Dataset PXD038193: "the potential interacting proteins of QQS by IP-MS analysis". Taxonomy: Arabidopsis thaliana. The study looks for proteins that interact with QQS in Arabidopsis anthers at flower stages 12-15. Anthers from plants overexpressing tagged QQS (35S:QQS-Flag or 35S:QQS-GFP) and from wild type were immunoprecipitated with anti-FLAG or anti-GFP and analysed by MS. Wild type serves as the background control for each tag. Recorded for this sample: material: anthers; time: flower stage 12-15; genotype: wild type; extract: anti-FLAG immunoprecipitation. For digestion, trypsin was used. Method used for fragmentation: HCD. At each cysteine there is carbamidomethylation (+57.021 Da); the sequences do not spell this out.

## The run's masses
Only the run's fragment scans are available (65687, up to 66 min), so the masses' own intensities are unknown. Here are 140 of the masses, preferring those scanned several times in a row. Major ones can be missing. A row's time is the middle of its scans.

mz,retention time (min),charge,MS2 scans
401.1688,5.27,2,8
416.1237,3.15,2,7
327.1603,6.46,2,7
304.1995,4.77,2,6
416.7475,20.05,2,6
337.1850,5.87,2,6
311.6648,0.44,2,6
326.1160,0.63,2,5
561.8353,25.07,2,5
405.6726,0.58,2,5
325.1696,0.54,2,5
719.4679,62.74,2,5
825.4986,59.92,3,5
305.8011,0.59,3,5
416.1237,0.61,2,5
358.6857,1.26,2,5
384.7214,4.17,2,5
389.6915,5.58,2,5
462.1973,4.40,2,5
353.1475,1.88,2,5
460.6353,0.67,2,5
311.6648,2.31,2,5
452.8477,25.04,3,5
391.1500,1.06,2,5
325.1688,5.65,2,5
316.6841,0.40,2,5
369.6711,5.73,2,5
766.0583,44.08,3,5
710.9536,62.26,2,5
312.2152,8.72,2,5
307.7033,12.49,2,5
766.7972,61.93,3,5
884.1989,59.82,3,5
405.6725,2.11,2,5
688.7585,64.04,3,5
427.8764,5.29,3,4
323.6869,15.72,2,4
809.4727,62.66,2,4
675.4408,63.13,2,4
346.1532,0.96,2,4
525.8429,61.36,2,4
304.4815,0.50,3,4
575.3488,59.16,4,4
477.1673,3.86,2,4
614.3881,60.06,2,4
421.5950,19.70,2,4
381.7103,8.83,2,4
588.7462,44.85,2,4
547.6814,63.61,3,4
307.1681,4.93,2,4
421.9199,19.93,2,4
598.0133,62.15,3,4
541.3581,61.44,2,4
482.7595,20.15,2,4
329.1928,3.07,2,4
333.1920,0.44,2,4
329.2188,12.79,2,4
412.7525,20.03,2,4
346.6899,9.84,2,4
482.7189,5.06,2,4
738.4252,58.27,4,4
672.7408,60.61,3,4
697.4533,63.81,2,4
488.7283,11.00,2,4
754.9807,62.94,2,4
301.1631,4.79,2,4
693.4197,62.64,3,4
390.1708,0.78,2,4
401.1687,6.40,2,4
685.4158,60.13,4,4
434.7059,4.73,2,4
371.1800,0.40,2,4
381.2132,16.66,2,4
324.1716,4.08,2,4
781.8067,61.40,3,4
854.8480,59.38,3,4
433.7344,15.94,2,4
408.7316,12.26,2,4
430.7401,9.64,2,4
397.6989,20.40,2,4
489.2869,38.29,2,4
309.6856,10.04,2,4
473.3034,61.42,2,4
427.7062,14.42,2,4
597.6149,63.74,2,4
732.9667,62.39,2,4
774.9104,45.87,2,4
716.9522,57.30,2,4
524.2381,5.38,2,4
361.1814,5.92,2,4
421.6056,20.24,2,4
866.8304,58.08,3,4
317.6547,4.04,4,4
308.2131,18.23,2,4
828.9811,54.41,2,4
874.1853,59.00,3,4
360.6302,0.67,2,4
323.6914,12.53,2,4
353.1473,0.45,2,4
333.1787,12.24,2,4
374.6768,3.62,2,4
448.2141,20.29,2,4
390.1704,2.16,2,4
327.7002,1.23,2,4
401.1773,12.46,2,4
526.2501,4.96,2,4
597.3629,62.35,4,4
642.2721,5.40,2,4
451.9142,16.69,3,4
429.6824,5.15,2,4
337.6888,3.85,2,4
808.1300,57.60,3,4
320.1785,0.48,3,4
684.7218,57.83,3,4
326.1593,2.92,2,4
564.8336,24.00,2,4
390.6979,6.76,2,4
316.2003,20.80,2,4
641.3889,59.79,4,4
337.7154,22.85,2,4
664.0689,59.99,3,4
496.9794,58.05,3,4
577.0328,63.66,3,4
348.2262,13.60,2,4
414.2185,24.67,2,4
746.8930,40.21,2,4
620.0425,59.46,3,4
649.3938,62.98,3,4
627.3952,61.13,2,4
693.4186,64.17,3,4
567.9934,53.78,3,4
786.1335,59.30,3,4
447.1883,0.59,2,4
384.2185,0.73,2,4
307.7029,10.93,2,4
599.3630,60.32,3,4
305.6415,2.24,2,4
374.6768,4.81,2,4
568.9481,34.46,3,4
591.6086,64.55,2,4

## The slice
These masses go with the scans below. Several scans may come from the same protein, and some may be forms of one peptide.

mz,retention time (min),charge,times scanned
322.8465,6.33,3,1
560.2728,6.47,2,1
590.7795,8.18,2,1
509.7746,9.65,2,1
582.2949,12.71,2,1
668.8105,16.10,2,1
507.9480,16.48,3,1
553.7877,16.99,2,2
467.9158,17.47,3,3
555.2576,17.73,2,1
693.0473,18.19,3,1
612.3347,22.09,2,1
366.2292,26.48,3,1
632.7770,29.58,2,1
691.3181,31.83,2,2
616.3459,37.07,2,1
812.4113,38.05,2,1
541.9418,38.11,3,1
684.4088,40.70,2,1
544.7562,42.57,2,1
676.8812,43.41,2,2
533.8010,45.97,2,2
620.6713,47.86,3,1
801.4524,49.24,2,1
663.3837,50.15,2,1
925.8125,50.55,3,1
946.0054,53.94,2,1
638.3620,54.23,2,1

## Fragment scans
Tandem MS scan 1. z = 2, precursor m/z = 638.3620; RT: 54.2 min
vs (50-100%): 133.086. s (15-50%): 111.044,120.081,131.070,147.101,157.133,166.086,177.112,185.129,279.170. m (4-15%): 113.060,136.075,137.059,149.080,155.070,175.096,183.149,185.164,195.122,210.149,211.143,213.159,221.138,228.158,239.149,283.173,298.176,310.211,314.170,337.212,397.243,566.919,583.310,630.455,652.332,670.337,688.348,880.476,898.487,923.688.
Peptide matches:
  ALESSLSPIVIF | secure, 99%
Marked peaks: 166.09 y1, 279.17 y2, 185.13 b2, 314.17 b3, 688.35 b7, 898.49 b9, 583.31 b6-18, 670.34 b7-18, 880.48 b9-18, 157.13 a2, 298.18 int LSP, 310.21 int PIV, 397.24 int SPIV, 120.08 F immonium

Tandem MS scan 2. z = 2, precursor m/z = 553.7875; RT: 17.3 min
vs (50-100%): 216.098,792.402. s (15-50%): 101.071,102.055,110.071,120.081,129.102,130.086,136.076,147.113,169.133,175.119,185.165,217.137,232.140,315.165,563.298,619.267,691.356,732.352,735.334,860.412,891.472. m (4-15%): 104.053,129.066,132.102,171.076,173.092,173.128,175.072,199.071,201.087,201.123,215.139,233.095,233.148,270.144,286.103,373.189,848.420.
Peptide matches:
  TNVTQSMIGR | secure, 99%
Marked peaks: 175.12 y1, 232.14 y2, 563.30 y5, 691.36 y6, 792.40 y7, 891.47 y8, 216.10 b2, 315.17 b3, 199.07 b2-17, 101.07 Q immonium, 104.05 M immonium

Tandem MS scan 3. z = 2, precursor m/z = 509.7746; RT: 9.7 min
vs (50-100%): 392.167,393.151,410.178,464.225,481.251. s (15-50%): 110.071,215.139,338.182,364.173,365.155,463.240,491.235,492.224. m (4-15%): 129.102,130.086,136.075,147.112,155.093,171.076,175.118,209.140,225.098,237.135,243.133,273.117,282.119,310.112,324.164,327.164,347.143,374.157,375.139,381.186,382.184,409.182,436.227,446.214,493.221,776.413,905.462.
Peptide matches:
  IEEIQSTAK | probable, 90%
Marked peaks: 147.11 y1, 776.41 y7, 905.46 y8, 243.13 b2, 129.10 y1-18, 130.09 y1-17, 215.14 a2

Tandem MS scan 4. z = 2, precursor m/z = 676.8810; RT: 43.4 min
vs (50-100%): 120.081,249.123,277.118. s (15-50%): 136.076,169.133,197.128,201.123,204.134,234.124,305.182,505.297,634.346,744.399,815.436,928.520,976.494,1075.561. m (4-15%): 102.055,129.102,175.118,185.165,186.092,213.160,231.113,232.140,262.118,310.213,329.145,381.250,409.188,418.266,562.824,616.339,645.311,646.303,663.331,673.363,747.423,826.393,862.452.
Peptide matches:
  DIPVIAAGGIVDGR | secure, 99%
Marked peaks: 175.12 y1, 232.14 y2, 616.34 y6, 673.36 y7, 744.40 y8, 815.44 y9, 928.52 y10, 562.82 y12(2+), 505.30 y11-18(2+), 201.12 a2
Another precursor seems to contribute: FEVNDLESLTGK (2+, m/z 676.34): 204.13 y2, 277.12 b2, 305.18 y3, 418.27 y4, 747.42 y7, 862.45 y8, 976.49 y9, 1075.56 y10

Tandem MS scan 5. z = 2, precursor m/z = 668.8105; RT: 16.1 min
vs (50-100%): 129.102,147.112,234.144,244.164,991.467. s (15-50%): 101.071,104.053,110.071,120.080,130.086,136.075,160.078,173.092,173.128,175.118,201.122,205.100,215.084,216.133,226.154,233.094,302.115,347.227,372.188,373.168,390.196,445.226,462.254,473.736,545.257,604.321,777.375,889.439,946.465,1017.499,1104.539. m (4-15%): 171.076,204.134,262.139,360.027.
Peptide matches:
  MTSAGPCTSSIPK | probable, 90%
Marked peaks: 147.11 y1, 244.16 y2, 889.44 y8, 445.23 y8(2+), 946.47 y9, 473.74 y9(2+), 1017.50 y10, 1104.54 y11, 233.09 b2, 129.10 y1-18, 130.09 y1-17, 226.15 y2-18, 215.08 b2-18, 302.12 b3-18, 205.10 a2, 173.13 int SI-28, 201.12 int SI, 104.05 M immonium

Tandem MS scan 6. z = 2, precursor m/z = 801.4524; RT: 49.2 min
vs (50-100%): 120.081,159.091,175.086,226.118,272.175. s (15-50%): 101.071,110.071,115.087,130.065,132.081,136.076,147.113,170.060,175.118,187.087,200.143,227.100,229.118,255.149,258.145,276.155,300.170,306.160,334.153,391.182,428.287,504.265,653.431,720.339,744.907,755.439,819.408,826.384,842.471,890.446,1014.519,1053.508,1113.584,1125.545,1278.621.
Peptide matches:
  LPEFSFEVPKPAIK | probable, 90%
Marked peaks: 147.11 y1, 428.29 y4, 653.43 y6, 744.91 y13(2+), 120.08 F immonium
Another precursor seems to contribute: FWEVICDEHGIDHTGQYVGDSPLQLER (4+, m/z 800.88): 175.12 y1, 334.15 b2, 755.44 y6, 842.47 y7, 1014.52 y9, 1113.58 y10

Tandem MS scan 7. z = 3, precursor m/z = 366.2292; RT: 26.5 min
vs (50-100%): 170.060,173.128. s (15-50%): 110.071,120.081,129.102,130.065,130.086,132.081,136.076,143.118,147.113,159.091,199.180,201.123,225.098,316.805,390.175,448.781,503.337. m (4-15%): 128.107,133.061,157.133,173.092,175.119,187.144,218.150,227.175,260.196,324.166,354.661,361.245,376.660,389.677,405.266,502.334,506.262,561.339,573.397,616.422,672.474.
Peptide matches:
  SISHVVITLK | secure, 99%
Marked peaks: 147.11 y1, 260.20 y2, 361.25 y3, 573.40 y5, 405.27 y7(2+), 448.78 y8(2+), 201.12 b2, 129.10 y1-18, 130.09 y1-17, 173.13 a2, 324.17 int SHV, 110.07 H immonium

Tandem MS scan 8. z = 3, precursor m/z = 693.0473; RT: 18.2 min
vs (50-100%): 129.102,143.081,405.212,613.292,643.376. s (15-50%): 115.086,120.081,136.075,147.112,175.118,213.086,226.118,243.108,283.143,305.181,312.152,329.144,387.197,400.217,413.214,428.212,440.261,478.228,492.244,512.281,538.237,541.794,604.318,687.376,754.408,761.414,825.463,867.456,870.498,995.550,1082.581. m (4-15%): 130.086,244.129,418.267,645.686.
Peptide matches:
  AAEGVKPVDKPDVQPQLGTK | secure, 99%
Marked peaks: 147.11 y1, 305.18 y3, 418.27 y4, 643.38 y6, 870.50 y8, 1082.58 y10, 541.79 y10(2+), 761.41 y14(2+), 825.46 y15(2+), 645.69 y18(3+), 143.08 b2, 329.14 b4, 428.21 b5, 867.46 b9, 995.55 b10, 604.32 b12(2+), 129.10 y1-18, 130.09 y1-17, 754.41 y7-17, 115.09 a2, 244.13 a3, 400.22 a5, 687.38 prec-17(3+), 213.09 int PD, 226.12 int QP, 312.15 int PVD

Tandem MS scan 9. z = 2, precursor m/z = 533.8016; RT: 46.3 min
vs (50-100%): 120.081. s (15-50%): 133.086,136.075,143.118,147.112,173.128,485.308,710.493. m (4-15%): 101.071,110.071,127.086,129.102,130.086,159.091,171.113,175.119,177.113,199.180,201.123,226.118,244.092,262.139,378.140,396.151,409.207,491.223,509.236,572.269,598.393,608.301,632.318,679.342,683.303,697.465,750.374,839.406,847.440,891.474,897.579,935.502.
Peptide matches:
  SIFGVVGM[Oxidation]LK | uncertain, 60%
Marked peaks: 147.11 y1, 201.12 b2, 129.10 y1-18, 130.09 y1-17, 598.39 y6-64, 173.13 a2, 120.08 F immonium
Another precursor seems to contribute: EEHLVAAFQYFDK (3+, m/z 532.93): 262.14 y2, 396.15 b3, 409.21 y3, 509.24 b4, 572.27 y4, 608.30 b5, 679.34 b6, 750.37 b7

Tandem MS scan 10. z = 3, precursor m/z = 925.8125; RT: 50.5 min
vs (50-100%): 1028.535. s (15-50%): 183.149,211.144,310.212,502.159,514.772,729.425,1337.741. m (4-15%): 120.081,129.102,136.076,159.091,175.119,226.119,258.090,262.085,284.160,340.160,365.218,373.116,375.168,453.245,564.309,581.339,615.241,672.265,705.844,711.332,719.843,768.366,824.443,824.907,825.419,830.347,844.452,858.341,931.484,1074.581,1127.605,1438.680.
Peptide matches:
  CPDELGWKPQNLPIVPSDGPISTVR | secure, 99%
Marked peaks: 175.12 y1, 729.43 y7, 365.22 y7(2+), 844.45 y8, 931.48 y9, 1028.54 y10, 514.77 y10(2+), 1127.61 y11, 564.31 y11(2+), 1337.74 y13, 258.09 b2, 373.12 b3, 502.16 b4, 615.24 b5, 672.27 b6, 858.34 b7, 1438.68 b12, 719.84 b12(2+), 768.37 b13(2+), 824.91 b14(2+), 711.33 b12-17(2+), 830.35 a7, 183.15 int LP-28, 211.14 int LP, 226.12 int PQ, 284.16 int VPS, 310.21 int PIV, 340.16 int PQN, 453.25 int PQNL, 159.09 W immonium

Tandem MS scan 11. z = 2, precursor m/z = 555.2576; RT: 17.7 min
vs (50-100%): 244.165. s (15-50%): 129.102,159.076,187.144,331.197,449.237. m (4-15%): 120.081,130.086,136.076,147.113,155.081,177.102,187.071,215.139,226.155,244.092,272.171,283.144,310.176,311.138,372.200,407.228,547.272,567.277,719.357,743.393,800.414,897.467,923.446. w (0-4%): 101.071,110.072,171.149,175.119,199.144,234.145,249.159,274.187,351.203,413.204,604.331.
Peptide matches:
  DAGFDEQSIK | secure, 99%
Marked peaks: 147.11 y1, 604.33 y5, 719.36 y6, 923.45 y8, 187.07 b2, 244.09 b3, 129.10 y1-18, 130.09 y1-17, 159.08 a2, 101.07 Q immonium, 120.08 F immonium

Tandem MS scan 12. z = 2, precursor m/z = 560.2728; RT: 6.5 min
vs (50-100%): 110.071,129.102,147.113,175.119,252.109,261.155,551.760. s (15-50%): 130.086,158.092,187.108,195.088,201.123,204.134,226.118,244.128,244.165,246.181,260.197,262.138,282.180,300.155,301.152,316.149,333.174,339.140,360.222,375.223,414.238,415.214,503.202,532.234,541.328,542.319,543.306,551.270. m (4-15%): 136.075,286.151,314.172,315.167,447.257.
Peptide matches:
  REELENSSR | uncertain, 55%
  VSNEEEVAGGK isolated at M+1 | outside chance, 5%
The evidence is split between these peptides.
Marked peaks (top candidate): 175.12 y1, 286.15 b2, 158.09 y1-17, 551.27 prec-18(2+), 551.76 prec-17(2+)

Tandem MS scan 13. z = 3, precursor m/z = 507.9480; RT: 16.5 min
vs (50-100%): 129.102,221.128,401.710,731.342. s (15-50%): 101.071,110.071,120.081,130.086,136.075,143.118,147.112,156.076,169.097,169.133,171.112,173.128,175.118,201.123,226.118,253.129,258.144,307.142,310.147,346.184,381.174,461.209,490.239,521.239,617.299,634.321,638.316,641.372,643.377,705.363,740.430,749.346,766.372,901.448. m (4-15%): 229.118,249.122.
Peptide matches:
  PVDKPDVQPQLGTK | uncertain, 60%
Marked peaks: 147.11 y1, 643.38 y6, 129.10 y1-18, 130.09 y1-17, 201.12 y4-17(2+), 634.32 b6-18, 169.13 a2, 101.07 Q immonium

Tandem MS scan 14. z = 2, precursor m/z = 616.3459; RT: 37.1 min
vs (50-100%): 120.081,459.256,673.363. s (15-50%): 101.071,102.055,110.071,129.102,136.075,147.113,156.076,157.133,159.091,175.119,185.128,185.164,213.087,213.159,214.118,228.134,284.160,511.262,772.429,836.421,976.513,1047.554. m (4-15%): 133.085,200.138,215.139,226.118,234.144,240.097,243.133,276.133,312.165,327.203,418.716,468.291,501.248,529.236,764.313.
Peptide matches:
  LAAGFVGQLEAR | probable, 90%
Marked peaks: 175.12 y1, 673.36 y6, 772.43 y7, 976.51 y9, 1047.55 y10, 185.13 b2, 157.13 a2, 276.13 int AGF, 101.07 Q immonium, 102.06 E immonium, 120.08 F immonium

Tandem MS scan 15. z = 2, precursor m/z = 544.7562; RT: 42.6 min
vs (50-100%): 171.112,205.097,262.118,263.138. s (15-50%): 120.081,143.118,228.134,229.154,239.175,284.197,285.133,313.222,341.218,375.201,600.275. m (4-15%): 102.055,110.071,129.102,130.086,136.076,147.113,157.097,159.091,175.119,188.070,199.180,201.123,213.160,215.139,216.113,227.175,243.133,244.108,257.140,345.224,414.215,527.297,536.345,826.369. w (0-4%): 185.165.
Peptide matches:
  HFSLDPEPF | secure, 98%
Marked peaks: 263.14 y2, 285.13 b2, 600.28 b5, 826.37 b7, 257.14 a2, 102.06 E immonium, 110.07 H immonium, 120.08 F immonium

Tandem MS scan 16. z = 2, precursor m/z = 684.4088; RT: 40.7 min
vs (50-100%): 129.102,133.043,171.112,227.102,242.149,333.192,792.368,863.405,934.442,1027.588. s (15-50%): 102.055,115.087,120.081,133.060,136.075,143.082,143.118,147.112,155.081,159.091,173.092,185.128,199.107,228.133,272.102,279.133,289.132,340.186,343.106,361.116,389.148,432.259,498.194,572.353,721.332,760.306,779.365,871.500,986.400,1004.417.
Peptide matches:
  AVAVGVDAIIVQGR | probable, 90%
Marked peaks: 572.35 y5, 871.50 y8, 1027.59 y10, 171.11 b2, 242.15 b3, 143.12 a2

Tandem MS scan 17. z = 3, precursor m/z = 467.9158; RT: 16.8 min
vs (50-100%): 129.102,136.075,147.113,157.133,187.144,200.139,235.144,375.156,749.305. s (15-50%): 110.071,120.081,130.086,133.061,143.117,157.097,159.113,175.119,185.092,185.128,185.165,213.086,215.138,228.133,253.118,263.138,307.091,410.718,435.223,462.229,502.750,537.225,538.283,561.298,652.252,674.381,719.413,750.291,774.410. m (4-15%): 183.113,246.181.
Peptide matches:
  NLVATEEDINRK | probable, 90%
Marked peaks: 147.11 y1, 774.41 y6, 502.75 y8(2+), 228.13 b2, 129.10 y1-18, 130.09 y1-17, 200.14 a2

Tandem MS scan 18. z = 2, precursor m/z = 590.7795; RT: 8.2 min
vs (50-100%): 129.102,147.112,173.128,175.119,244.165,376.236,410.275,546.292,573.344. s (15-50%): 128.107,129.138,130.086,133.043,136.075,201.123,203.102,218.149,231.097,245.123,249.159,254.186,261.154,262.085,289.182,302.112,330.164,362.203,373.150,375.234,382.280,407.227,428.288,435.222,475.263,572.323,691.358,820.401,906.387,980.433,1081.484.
Peptide matches:
  VTCETEVTNK | secure, 99%
Marked peaks: 147.11 y1, 261.15 y2, 362.20 y3, 691.36 y6, 820.40 y7, 980.43 y8, 1081.48 y9, 201.12 b2, 129.10 y1-18, 130.09 y1-17, 173.13 a2, 330.16 int TEV, 133.04 C(cam) immonium

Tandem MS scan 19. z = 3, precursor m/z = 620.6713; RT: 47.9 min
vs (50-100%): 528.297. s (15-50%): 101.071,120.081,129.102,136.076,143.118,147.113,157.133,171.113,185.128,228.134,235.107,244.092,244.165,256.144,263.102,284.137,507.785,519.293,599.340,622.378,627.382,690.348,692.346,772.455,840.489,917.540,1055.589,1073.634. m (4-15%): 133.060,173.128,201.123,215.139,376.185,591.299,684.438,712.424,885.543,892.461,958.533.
Peptide matches:
  KLDLELQQSLTSLEDK | secure, 99%
Marked peaks: 147.11 y1, 591.30 y5, 692.35 y6, 892.46 y8, 599.34 b5, 712.42 b6, 840.49 b7, 528.30 b9(2+), 129.10 y1-18, 101.07 Q immonium

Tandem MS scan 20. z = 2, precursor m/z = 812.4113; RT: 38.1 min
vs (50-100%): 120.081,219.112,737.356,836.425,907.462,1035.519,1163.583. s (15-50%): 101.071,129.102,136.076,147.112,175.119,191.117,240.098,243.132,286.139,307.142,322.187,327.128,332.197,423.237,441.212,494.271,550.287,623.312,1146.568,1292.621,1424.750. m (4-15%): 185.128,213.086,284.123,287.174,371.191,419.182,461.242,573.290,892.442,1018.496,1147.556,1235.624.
Peptide matches:
  FAIEQQAVNEATFR | secure, 99%
Marked peaks: 175.12 y1, 322.19 y2, 423.24 y3, 494.27 y4, 623.31 y5, 737.36 y6, 836.43 y7, 907.46 y8, 1035.52 y9, 1163.58 y10, 1292.62 y11, 219.11 b2, 332.20 b3, 461.24 b4, 1018.50 y9-17, 573.29 y10-18(2+), 191.12 a2, 185.13 int AI, 243.13 int IE, 371.19 int IEQ, 101.07 Q immonium, 120.08 F immonium

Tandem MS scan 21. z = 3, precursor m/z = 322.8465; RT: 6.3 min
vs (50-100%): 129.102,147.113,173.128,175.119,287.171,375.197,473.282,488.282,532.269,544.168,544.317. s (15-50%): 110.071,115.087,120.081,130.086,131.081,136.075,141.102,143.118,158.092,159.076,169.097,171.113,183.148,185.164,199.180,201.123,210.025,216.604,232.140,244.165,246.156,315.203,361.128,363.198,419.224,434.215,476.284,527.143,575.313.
Peptide matches:
  KPAEPEPAK | probable, 90%
Marked peaks: 147.11 y1, 315.20 y3, 375.20 b7(2+), 129.10 y1-18, 130.09 y1-17, 201.12 y2-17

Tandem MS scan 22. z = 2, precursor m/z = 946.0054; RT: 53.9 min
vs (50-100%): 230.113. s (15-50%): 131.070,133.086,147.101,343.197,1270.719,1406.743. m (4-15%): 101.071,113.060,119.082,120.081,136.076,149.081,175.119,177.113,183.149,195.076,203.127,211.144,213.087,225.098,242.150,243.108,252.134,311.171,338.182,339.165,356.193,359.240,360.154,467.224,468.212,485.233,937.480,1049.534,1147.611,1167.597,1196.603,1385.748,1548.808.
Peptide matches:
  TQIYDPSEMIQIIAIR | probable, 90%
Marked peaks: 175.12 y1, 359.24 y3, 1270.72 y11, 1385.75 y12, 1548.81 y13, 230.11 b2, 343.20 b3, 213.09 b2-17, 242.15 int QI, 101.07 Q immonium, 136.08 Y immonium
Another precursor seems to contribute: QNLEPLFEQYINNLR (2+, m/z 945.99): 243.11 b2, 356.19 b3, 485.23 b4, 1049.53 y8, 1196.60 y9, 1406.74 y11

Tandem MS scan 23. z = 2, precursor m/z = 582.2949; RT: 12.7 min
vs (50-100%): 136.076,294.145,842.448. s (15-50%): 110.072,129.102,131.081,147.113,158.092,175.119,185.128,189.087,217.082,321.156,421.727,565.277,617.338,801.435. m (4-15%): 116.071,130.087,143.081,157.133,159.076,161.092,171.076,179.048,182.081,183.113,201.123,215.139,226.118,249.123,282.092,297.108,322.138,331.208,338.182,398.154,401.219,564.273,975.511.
Peptide matches:
  STSSPSEEIVK | probable, 90%
Marked peaks: 147.11 y1, 617.34 y5, 801.44 y7, 401.22 y7(2+), 975.51 y9, 189.09 b2, 129.10 y1-18, 130.09 y1-17, 171.08 b2-18, 161.09 a2

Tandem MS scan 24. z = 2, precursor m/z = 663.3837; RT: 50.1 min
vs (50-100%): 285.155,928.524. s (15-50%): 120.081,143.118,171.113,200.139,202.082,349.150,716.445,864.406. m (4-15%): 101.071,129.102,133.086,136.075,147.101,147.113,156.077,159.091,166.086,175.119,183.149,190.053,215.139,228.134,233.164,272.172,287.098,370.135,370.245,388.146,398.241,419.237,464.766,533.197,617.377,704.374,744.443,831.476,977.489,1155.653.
Peptide matches:
  AVNIPDVVVFPR | secure, 99%
Marked peaks: 175.12 y1, 272.17 y2, 419.24 y3, 617.38 y5, 716.45 y6, 831.48 y7, 928.52 y8, 464.77 y8(2+), 1155.65 y10, 171.11 b2, 285.16 b3, 398.24 b4, 143.12 a2, 370.25 a4, 200.14 int NI-28, 228.13 int NI, 120.08 F immonium

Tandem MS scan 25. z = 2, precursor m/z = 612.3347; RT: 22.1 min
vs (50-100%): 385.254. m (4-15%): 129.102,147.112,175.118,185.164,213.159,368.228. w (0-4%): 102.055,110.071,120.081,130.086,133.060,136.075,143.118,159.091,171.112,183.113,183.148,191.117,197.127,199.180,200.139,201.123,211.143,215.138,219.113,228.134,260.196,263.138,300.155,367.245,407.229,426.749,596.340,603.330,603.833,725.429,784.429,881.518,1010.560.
Peptide matches:
  ELEHVQVELK | probable, 90%
Marked peaks: 147.11 y1, 260.20 y2, 426.75 y7(2+), 129.10 y1-18, 130.09 y1-17, 102.06 a1, 215.14 a2, 603.33 prec-18(2+), 603.83 prec-17(2+), 110.07 H immonium

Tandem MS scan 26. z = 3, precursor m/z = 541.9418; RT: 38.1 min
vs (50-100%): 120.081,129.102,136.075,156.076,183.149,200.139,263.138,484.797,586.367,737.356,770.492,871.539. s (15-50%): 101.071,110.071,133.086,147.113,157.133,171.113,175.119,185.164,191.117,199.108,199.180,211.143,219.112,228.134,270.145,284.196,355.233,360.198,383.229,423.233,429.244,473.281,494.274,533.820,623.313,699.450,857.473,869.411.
The same neutral mass as scan 20, in a different charge state and at about the same time. Recurring here: that scan's b2, y1, y3, y4, y5 and y6.
Peptide matches:
  FAIEQQAVNEATFR | probable, 90%
Marked peaks: 175.12 y1, 423.23 y3, 494.27 y4, 623.31 y5, 737.36 y6, 219.11 b2, 191.12 a2, 101.07 Q immonium, 120.08 F immonium
Another precursor seems to contribute: LPTAILIGQR (2+, m/z 541.34): 211.14 b2, 360.20 y3, 383.23 b4, 473.28 y4, 586.37 y5, 699.45 y6, 871.54 y8

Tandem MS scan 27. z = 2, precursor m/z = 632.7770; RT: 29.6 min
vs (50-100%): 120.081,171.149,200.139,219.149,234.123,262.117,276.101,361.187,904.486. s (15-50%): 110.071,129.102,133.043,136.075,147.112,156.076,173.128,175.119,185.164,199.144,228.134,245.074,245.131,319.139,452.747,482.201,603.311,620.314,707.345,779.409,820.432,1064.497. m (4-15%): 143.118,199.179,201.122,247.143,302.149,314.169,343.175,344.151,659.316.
Peptide matches:
  FVCNYVYYH | uncertain, 55%
Marked peaks: 156.08 y1, 319.14 y2, 482.20 y3, 247.14 b2, 219.15 a2, 110.07 H immonium, 120.08 F immonium, 133.04 C(cam) immonium, 136.08 Y immonium

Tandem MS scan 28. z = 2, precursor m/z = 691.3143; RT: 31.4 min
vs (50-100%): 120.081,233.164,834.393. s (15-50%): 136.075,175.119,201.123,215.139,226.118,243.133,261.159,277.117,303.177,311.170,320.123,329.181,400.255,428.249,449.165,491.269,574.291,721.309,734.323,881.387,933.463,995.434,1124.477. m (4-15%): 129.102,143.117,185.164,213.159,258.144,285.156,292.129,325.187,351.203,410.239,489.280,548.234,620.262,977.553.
Peptide matches:
  N[Deamidated]GFEVITSDDAGR | secure, 98%
Marked peaks: 175.12 y1, 303.18 y3, 620.26 y6, 721.31 y7, 834.39 y8, 933.46 y9, 320.12 b3, 449.17 b4, 548.23 b5, 292.13 a3, 120.08 F immonium

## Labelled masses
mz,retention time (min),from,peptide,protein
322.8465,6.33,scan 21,KPAEPEPAK,"Nucleic acid-binding, OB-fold-like protein (Q93VB0)"
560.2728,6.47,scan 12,REELENSSR (uncertain),"CRWN4, if the peptide is right"
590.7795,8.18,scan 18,VTCETEVTNK,CRWN4
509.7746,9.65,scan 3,IEEIQSTAK,RIN1
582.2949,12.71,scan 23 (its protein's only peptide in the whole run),STSSPSEEIVK,BGLU25 (rests on one peptide)
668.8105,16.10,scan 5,MTSAGPCTSSIPK,"Nucleic acid-binding, OB-fold-like protein (Q93VB0)"
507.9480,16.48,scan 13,PVDKPDVQPQLGTK (uncertain),"Nucleic acid-binding, OB-fold-like protein (Q93VB0), if the peptide is right"
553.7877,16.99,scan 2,TNVTQSMIGR,SAC7 (or a close relative)
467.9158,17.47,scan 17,NLVATEEDINRK,CRWN4
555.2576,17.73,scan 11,DAGFDEQSIK,CRWN4
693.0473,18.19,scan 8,AAEGVKPVDKPDVQPQLGTK,"Nucleic acid-binding, OB-fold-like protein (Q93VB0)"
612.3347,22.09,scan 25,ELEHVQVELK,CRWN4
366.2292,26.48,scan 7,SISHVVITLK,RIN1
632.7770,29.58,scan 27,FVCNYVYYH (uncertain),"At1g56700 (Q9FXC0), if the peptide is right"
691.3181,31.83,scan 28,N[Deamidated]GFEVITSDDAGR,At1g56700 (Q9FXC0)
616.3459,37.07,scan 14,LAAGFVGQLEAR,RIN1
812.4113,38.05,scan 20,FAIEQQAVNEATFR,At1g56700 (Q9FXC0)
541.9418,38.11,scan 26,FAIEQQAVNEATFR,At1g56700 (Q9FXC0)
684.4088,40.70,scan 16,AVAVGVDAIIVQGR,Uncharacterized protein (A0A654GDX4)
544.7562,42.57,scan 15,HFSLDPEPF,"Nucleic acid-binding, OB-fold-like protein (Q93VB0)"
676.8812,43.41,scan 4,DIPVIAAGGIVDGR,Uncharacterized protein (A0A654GDX4)
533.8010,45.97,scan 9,SIFGVVGM[Oxidation]LK (uncertain),"SAC7 (or a close relative), if the peptide is right"
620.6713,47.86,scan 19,KLDLELQQSLTSLEDK,CRWN4
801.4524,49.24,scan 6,LPEFSFEVPKPAIK,"Nucleic acid-binding, OB-fold-like protein (Q93VB0)"
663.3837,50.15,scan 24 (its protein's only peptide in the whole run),AVNIPDVVVFPR,DLD (rests on one peptide)
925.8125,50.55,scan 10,CPDELGWKPQNLPIVPSDGPISTVR,At1g56700 (Q9FXC0)
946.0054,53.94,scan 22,TQIYDPSEMIQIIAIR,RIN1
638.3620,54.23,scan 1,ALESSLSPIVIF,RIN1

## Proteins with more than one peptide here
- Scans 1, 3, 7, 14 and 22: 5 peptides of RuvB-like protein 1 (RIN1, Q9FMR9). These scans cover residues 6-14, 38-49, 156-165, 321-332 and 365-380 of its 458 residues.
- Scans 4 and 16: 2 peptides of Uncharacterized protein (At5g64250, A0A654GDX4). These scans cover residues 124-137 and 164-177 of its 333 residues.
- Scans 5, 6, 8, 15 and 21: 5 peptides of Nucleic acid-binding, OB-fold-like protein (At2g40660, Q93VB0). These scans cover residues 16-24, 149-162, 172-191, 214-222 and 373-385 of its 389 residues. Scan 13 may belong here too.
- Scans 10, 20, 26 and 28: 3 peptides of At1g56700 (At1g56700, Q9FXC0). These scans cover residues 100-138 and 154-166 of its 219 residues. Scan 27 may belong here too.
- Scans 11, 17, 18, 19 and 25: 5 peptides of Protein CROWDED NUCLEI 4 (CRWN4, Q9FLH0). These scans cover residues 46-55, 436-447, 460-475, 671-680 and 952-961 of its 1010 residues. Scan 12 may belong here too.